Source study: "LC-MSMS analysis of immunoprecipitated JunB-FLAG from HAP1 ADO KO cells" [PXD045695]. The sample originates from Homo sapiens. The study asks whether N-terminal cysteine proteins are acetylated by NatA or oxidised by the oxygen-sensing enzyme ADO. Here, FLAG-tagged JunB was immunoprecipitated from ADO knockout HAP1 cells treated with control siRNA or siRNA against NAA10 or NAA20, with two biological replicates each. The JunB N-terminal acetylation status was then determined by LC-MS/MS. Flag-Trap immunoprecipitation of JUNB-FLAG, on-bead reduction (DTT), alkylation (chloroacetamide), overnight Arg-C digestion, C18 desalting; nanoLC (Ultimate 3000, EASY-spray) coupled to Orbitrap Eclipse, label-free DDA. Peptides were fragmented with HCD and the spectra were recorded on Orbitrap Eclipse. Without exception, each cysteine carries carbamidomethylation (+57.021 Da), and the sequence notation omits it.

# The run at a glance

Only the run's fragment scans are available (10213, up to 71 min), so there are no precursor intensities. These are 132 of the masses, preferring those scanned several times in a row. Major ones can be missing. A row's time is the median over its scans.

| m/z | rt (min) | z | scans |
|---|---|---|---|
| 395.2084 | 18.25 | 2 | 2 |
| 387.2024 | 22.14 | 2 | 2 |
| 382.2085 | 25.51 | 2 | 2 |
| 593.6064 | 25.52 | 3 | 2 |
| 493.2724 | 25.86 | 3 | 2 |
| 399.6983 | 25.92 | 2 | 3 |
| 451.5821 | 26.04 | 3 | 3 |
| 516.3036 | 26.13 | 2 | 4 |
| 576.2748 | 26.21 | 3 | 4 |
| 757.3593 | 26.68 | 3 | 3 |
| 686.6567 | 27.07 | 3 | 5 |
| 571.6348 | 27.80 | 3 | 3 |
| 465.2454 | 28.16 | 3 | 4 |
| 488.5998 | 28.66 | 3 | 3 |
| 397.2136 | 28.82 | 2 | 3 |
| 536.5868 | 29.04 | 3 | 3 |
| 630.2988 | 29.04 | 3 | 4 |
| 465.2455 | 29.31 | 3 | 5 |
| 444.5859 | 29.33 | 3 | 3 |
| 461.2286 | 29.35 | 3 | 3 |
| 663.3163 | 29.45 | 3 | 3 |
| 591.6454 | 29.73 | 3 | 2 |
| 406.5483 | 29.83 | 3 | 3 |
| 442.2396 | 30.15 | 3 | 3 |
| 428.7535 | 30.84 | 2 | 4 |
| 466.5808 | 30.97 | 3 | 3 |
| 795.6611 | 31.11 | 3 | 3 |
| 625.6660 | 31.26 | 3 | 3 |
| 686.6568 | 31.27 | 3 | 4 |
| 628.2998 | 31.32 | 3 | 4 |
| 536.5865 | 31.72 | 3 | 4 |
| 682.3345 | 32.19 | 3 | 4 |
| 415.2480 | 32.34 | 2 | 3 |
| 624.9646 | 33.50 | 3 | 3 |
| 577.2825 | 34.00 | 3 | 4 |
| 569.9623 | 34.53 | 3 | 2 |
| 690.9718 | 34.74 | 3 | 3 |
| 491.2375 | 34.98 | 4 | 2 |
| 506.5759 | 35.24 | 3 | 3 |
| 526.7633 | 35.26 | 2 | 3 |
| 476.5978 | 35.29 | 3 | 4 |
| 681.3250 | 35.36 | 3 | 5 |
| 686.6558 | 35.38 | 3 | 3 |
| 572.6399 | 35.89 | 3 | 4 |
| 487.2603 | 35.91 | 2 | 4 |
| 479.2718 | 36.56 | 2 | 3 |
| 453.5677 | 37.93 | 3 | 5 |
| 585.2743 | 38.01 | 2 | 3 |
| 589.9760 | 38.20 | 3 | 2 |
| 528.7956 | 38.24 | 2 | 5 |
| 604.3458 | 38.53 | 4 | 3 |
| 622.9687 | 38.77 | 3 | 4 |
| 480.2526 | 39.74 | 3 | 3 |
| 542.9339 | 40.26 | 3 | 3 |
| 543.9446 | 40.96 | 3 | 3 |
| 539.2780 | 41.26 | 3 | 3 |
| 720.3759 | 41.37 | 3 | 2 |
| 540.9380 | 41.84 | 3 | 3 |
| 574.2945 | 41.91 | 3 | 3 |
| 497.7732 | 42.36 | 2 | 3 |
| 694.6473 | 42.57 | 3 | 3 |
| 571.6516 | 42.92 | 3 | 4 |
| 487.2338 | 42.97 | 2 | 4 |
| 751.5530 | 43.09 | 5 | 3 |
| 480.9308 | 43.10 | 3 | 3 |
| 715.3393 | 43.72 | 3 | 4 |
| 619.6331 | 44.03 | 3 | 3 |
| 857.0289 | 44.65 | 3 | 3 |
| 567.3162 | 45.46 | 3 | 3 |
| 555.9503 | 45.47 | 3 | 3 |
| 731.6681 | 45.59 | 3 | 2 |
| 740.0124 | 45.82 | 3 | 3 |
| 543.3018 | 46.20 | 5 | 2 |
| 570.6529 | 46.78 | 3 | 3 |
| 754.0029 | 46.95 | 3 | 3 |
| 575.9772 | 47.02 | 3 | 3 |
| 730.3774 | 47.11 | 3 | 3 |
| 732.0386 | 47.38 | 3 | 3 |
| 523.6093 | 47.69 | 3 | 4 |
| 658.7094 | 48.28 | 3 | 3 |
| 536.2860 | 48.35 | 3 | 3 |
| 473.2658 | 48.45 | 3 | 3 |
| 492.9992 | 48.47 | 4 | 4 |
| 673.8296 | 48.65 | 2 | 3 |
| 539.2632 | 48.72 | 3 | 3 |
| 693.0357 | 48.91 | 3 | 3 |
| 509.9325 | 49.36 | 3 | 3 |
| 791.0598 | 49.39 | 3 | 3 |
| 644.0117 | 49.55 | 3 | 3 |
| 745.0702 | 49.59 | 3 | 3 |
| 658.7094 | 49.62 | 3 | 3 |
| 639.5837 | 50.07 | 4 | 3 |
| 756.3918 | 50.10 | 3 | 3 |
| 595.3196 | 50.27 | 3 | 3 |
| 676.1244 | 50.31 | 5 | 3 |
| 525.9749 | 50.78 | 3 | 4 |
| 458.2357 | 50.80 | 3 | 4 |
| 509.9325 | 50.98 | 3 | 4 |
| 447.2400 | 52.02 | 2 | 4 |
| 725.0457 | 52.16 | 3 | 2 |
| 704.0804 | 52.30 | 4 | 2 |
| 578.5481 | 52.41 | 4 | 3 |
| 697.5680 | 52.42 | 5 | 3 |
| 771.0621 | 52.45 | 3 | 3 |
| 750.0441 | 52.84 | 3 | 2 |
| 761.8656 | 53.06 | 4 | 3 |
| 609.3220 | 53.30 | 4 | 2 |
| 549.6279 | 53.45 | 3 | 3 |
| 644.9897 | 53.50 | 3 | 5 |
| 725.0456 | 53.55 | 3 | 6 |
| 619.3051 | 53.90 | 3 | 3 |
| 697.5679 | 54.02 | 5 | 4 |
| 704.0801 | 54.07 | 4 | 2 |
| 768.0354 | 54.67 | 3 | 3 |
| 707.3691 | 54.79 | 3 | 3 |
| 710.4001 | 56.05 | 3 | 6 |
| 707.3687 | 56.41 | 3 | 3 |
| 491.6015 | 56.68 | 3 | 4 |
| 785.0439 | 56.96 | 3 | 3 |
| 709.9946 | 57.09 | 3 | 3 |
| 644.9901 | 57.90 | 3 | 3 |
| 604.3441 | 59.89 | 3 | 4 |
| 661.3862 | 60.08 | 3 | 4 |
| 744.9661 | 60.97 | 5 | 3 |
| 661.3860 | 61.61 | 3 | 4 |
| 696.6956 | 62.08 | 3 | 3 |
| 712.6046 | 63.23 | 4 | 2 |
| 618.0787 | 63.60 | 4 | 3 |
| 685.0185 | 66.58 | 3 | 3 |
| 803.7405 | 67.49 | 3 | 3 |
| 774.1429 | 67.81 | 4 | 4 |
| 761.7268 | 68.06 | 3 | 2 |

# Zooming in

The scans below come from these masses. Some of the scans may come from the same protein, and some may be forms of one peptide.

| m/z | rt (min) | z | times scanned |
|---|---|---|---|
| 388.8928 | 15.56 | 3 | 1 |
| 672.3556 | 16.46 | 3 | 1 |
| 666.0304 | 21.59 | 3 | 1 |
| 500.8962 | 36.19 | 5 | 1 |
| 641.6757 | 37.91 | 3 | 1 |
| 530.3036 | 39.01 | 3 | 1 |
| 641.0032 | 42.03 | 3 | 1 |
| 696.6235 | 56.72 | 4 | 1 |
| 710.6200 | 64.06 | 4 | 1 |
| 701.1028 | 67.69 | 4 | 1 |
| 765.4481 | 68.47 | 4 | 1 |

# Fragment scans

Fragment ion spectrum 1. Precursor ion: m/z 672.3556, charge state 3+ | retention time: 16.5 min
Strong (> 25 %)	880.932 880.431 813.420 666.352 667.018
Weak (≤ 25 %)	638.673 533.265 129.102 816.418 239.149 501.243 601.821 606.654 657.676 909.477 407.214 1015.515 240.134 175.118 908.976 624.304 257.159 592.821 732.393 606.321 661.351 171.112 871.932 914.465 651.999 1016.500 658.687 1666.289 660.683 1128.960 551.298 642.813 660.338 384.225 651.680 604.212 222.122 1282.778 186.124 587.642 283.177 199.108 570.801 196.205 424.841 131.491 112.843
Call: TPGKSSSKVQTTPSKPGGDR
Reliability: 90%
Protein: Cell division cycle protein 20 homolog (CDC20, Q12834)
Fragment annotation: y1 (175.12), y5 (501.24), y8 (813.42), y8 2+ (407.21), y9 (914.47), y10 (1015.52), y16 2+ (816.42), y18 2+ (908.98), y18 3+ (606.32), y19 3+ (638.67), b2 (199.11), b4 (384.23), b11 2+ (551.30), b12 2+ (601.82), b12-H2O 2+ (592.82), a2 (171.11), p-H2O 3+ (666.35), internal-PGK (283.18), y18 3+ M+1 (606.65), y18 2+ M+1 (909.48)

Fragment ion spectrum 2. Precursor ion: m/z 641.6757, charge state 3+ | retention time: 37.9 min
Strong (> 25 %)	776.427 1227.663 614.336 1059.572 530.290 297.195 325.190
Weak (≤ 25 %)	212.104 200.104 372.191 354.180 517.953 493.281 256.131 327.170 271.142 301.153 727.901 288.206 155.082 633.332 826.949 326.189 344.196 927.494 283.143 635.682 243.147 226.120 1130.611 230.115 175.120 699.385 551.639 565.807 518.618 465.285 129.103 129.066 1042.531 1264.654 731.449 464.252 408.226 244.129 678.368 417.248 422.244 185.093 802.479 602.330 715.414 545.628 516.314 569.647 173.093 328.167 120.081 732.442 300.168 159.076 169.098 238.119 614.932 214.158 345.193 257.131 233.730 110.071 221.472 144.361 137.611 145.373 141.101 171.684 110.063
Call: GAAATPGGLPAPCASKVELR
Reliability: 99%
Protein: Copine-7 (CPNE7, Q9UBL6)
Fragment annotation: y1 (175.12), y2 (288.21), y3 (417.25), y4 (516.31), y6 (731.45), y7 (802.48), y9 (1059.57), y9 2+ (530.29), y10 (1130.61), y10 2+ (565.81), y11 (1227.66), y11 2+ (614.34), y13 2+ (699.39), y14 2+ (727.90), y15 2+ (776.43), y16 2+ (826.95), b2 (129.07), b3 (200.10), b4 (271.14), b5 (372.19), y9-NH3 (1042.53), b5-H2O (354.18), b9-H2O (678.37), a4 (243.15), a5 (344.20), p-H2O 3+ (635.68), internal-PG (155.08), internal-AS (159.08), internal-PA (169.10), internal-AT (173.09), internal-PGG (212.10), internal-AAT-H2O (226.12), internal-TPG-H2O (238.12), internal-AAT (244.13), internal-TPG (256.13), internal-PGGL (325.19), internal-ATPG (327.17), internal-PGGLP (422.24), internal-PGGLPA (493.28)

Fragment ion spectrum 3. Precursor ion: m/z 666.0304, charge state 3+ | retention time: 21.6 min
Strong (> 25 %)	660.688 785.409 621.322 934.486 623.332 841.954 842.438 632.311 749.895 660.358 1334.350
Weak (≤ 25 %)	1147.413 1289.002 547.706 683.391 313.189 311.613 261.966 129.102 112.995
Call: KGQLAKEIRPQDCPISR
Reliability: 90%
Protein: tRNA (cytidine(32)/guanosine(34)-2'-O)-methyltransferase (FTSJ1, Q9UET6)
Fragment annotation: y5 (632.31), y10 2+ (621.32), y12 2+ (749.90), y13 2+ (785.41), y14 2+ (841.95), y16 2+ (934.49), y16 3+ (623.33), p-NH3 3+ (660.36), internal-QLA (313.19)

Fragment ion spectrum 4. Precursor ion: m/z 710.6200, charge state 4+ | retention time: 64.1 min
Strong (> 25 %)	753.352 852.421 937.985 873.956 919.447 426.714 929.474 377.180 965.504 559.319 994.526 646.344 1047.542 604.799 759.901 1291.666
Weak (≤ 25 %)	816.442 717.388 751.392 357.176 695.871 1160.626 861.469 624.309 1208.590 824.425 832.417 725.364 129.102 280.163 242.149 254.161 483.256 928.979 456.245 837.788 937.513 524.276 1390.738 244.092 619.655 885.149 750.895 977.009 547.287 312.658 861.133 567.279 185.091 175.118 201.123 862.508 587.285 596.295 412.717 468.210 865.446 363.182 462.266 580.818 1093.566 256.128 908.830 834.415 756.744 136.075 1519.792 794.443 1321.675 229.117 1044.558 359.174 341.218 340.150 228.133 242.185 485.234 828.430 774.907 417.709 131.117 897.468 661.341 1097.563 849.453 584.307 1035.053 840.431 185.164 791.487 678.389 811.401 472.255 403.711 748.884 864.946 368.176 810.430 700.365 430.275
Call: PRPSGEEVLQDIQVMLKSDASPSSIR
Reliability: 99%
Protein: DNA replication licensing factor MCM5 (MCM5, P33992)
Fragment annotation: y1 (175.12), y4 (462.27), y5 (559.32), y5 2+ (280.16), y7 (717.39), y8 (832.42), y9 (919.45), y10 (1047.54), y10 2+ (524.28), y11 (1160.63), y11 2+ (580.82), y12 (1291.67), y13 (1390.74), y13 2+ (695.87), y14 2+ (759.90), y15 2+ (816.44), y16 2+ (873.96), y17 2+ (937.99), y18 2+ (994.53), b2 (254.16), b6 (624.31), b6 2+ (312.66), b7 (753.35), b7 2+ (377.18), b8 (852.42), b8 2+ (426.71), b9 (965.50), b9 2+ (483.26), b10 (1093.57), b10 2+ (547.29), b11 (1208.59), b11 2+ (604.80), b12 (1321.68), b12 2+ (661.34), b13 2+ (725.36), b14 2+ (774.91), b15 2+ (840.43), b20 2+ (1097.56), y7-NH3 (700.37), y14-H2O 2+ (750.90), y14-NH3 2+ (751.39), y16-H2O 2+ (864.95), y16-NH3 2+ (865.45), y17-H2O 2+ (928.98), y17-NH3 2+ (929.47), y19-H2O 2+ (1035.05), b7-H2O 2+ (368.18), b8-H2O (834.42), b8-H2O 2+ (417.71), a8 (824.43), a9 (937.51), internal-PS (185.09), internal-SI (201.12), internal-QV (228.13), internal-EV (229.12), internal-LQ (242.15), internal-LK (242.19), internal-QD (244.09), internal-ASP (256.13), internal-VLQ (341.22), internal-LQD (357.18), internal-QVM (359.17), internal-VLQD (456.25), internal-IQVM (472.26), internal-QDIQ (485.23)

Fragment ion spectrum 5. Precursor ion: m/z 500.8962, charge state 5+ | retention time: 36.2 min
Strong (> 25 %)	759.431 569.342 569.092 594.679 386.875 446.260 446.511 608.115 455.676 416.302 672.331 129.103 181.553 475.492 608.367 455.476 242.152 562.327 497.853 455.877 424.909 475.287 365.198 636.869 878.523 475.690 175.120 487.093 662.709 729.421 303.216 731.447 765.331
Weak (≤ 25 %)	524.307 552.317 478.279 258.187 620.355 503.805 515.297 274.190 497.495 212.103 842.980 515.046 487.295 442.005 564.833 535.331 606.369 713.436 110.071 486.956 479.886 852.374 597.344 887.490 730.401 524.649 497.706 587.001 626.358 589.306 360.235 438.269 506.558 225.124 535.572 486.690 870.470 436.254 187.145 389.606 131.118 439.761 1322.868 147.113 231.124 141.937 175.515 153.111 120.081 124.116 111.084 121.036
Call: unknown

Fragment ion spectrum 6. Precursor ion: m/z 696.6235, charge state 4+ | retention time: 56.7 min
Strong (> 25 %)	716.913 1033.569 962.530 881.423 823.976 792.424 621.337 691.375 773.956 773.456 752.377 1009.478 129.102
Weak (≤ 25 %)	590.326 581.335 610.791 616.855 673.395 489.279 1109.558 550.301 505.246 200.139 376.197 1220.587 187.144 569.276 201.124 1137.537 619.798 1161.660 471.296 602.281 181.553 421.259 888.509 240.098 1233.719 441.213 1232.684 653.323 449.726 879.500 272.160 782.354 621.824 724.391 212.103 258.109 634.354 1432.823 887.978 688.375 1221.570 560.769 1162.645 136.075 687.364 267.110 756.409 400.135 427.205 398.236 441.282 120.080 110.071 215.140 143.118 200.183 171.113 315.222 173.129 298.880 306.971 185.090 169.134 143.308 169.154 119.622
Call: VAIHEAMEQQTISIAKAGITTTLNSR
Reliability: 99%
Protein: DNA replication licensing factor MCM5 (MCM5, P33992)
Fragment annotation: y3 (376.20), y4 (489.28), y5 (590.33), y6 (691.38), y7 (792.42), y9 (962.53), y10 (1033.57), y11 (1161.66), y11 2+ (581.34), y12 (1232.68), y12 2+ (616.86), y13 2+ (673.40), y14 (1432.82), y14 2+ (716.91), y15 2+ (773.46), y16 2+ (823.98), b2 (171.11), b4 (421.26), b5 (550.30), b6 (621.34), b7 (752.38), b8 (881.42), b8 2+ (441.21), b9 (1009.48), b9 2+ (505.25), b10 (1137.54), b10 2+ (569.28), b11 2+ (619.80), y17-NH3 2+ (879.50), b11-H2O (1220.59), b11-NH3 (1221.57), b11-H2O 2+ (610.79), a2 (143.12), internal-IS-CO (173.13), internal-TI-CO (187.14), internal-AK (200.14), internal-IS (201.12), internal-TI (215.14), internal-EQ-H2O (240.10), internal-EQ (258.11), internal-HE (267.11), internal-SIA (272.16), immonium H (110.07), y15 2+ M+1 (773.96)

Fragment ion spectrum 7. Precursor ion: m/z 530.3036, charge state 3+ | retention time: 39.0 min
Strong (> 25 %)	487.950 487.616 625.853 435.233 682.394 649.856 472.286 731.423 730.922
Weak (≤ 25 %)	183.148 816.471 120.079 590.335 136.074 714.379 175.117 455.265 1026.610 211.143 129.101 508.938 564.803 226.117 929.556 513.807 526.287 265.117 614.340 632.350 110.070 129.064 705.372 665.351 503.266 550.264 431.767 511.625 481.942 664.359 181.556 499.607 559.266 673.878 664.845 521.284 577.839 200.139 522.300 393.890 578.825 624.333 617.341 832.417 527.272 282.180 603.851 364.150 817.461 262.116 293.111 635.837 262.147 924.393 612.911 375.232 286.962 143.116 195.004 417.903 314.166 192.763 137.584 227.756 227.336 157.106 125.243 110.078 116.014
Call: GAPLAKVVFRDPYR
Reliability: 99%
Protein: Large ribosomal subunit protein uL2 (RPL8, P62917)
Fragment annotation: y1 (175.12), y3 (435.23), y4 (550.26), y8 2+ (526.29), y9 2+ (590.34), y10 2+ (625.85), y11 2+ (682.39), y11 3+ (455.27), y12 2+ (730.92), y12 3+ (487.62), b2 (129.06), b3 (226.12), b11 2+ (577.84), y10-NH3 2+ (617.34), y11-NH3 2+ (673.88), internal-APL (282.18), immonium F (120.08), immonium Y (136.07), y12 3+ M+1 (487.95), y12 2+ M+1 (731.42)

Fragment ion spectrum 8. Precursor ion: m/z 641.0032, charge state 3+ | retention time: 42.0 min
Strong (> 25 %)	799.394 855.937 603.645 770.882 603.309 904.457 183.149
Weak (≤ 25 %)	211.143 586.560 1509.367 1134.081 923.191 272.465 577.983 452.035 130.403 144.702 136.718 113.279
Call: LPLGPCPRAEGLGEAEVR
Reliability: 90%
Protein: WD repeat-containing protein 81 (WDR81, Q562E7)
Fragment annotation: y5 (603.31), y14 2+ (770.88), y15 2+ (799.39), y16 2+ (855.94), y17 2+ (904.46), b2 (211.14), a2 (183.15)

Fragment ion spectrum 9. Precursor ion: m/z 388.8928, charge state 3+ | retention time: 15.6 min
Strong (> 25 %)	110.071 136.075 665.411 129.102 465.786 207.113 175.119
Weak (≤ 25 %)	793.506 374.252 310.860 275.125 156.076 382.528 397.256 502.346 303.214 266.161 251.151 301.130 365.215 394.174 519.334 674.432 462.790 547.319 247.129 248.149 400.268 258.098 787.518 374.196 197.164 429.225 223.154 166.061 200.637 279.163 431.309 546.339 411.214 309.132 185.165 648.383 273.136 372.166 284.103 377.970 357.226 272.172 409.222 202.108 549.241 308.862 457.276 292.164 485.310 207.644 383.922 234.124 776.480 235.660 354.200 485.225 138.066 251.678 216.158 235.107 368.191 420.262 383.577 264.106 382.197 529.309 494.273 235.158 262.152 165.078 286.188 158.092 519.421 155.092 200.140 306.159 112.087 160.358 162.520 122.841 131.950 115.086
Call: AYHKYKAKR
Reliability: 99%
Protein: Large ribosomal subunit protein uL2 (RPL8, P62917)
Fragment annotation: y1 (175.12), y2 (303.21), y3 (374.25), y4 (502.35), y4 2+ (251.68), y5 (665.41), y6 (793.51), y6 2+ (397.26), y7 2+ (465.79), y7 3+ (310.86), y8 2+ (547.32), y8 3+ (365.22), b2 (235.11), b3 (372.17), y1-NH3 (158.09), y2-NH3 (286.19), y3-NH3 (357.23), y5-NH3 (648.38), y6-NH3 (776.48), y7-NH3 2+ (457.28), a2 (207.11), internal-KA (200.14), internal-HK (266.16), internal-YH-CO (273.14), internal-KY (292.16), internal-YH (301.13), internal-KYK (420.26), internal-YHK (429.23), immonium H (110.07), immonium R-NH3 (112.09), immonium Y (136.08)

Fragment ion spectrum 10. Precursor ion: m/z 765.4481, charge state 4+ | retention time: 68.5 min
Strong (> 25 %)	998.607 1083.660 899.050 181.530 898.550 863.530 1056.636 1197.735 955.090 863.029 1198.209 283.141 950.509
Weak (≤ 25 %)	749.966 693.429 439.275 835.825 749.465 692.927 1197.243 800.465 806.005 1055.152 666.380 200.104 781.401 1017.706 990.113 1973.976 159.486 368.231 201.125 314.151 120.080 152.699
Call: GPQLAAQNLGISLANLLLSKGAKNILDVAR
Reliability: 90%
Protein: Porphobilinogen deaminase (HMBS, P08397)
Fragment annotation: y7 (800.47), y10 (1056.64), y13 2+ (692.93), y14 2+ (749.47), y15 2+ (806.01), y16 2+ (863.03), y17 2+ (898.55), y18 2+ (955.09), y19 2+ (998.61), y20 2+ (1055.15), y21 2+ (1083.66), y23 2+ (1197.24), b3 (283.14), b10 (950.51), internal-AQ (200.10), internal-IS (201.13), internal-AQN (314.15), y13 2+ M+1 (693.43), y14 2+ M+1 (749.97), y16 2+ M+1 (863.53), y17 2+ M+1 (899.05), y23 2+ M+1 (1197.74)

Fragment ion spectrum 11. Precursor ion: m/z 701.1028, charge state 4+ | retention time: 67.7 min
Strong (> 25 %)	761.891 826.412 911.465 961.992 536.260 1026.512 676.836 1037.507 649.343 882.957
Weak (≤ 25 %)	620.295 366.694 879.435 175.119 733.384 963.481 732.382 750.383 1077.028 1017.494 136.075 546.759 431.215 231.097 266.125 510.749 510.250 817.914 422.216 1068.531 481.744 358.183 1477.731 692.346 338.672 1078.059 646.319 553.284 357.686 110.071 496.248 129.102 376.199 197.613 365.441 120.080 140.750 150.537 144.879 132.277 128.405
Call: HQGVNITETGLEGLLFGMLDRETDR
Reliability: 99%
Protein: HEAT repeat-containing protein 5B (HEATR5B, Q9P2D3)
Fragment annotation: y1 (175.12), y5 2+ (338.67), y9 2+ (546.76), y10 2+ (620.30), y11 2+ (676.84), y12 2+ (733.38), y13 2+ (761.89), y14 2+ (826.41), y15 2+ (882.96), y16 2+ (911.47), y17 2+ (961.99), y18 2+ (1026.51), y19 2+ (1077.03), b2 (266.13), b4 (422.22), b5 (536.26), b6 (649.34), b7 (750.38), b8 (879.44), b10 (1037.51), y8-H2O (1017.49), y19-NH3 2+ (1068.53), b7-H2O (732.38), b7-H2O 2+ (366.69), b8-H2O 2+ (431.22), b9-H2O 2+ (481.74), b10-H2O 2+ (510.25), b10-NH3 2+ (510.75), internal-TE (231.10), immonium H (110.07), immonium F (120.08)

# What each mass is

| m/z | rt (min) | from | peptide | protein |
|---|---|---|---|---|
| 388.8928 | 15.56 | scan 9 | AYHKYKAKR | RPL8 |
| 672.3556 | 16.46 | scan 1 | TPGKSSSKVQTTPSKPGGDR | CDC20 |
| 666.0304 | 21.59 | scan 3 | KGQLAKEIRPQDCPISR | FTSJ1 |
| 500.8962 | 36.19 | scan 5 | no label | - |
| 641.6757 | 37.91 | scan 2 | GAAATPGGLPAPCASKVELR | CPNE7 |
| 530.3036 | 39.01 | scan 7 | GAPLAKVVFRDPYR | RPL8 |
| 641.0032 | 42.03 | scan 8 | LPLGPCPRAEGLGEAEVR | WDR81 |
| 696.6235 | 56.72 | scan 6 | VAIHEAMEQQTISIAKAGITTTLNSR | MCM5 |
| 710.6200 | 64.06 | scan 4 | PRPSGEEVLQDIQVMLKSDASPSSIR | MCM5 |
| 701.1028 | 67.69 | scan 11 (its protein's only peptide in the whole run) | HQGVNITETGLEGLLFGMLDRETDR | HEATR5B (rests on one peptide) |
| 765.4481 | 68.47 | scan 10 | GPQLAAQNLGISLANLLLSKGAKNILDVAR | HMBS |

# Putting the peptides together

- Scans 4 and 6: 2 peptides of DNA replication licensing factor MCM5 (MCM5, P33992). These scans cover residues 113-138 and 456-481 of its 734 residues.
- Scans 7 and 9: 2 peptides of Large ribosomal subunit protein uL2 (RPL8, P62917). These scans cover residues 55-68 and 185-193 of its 257 residues.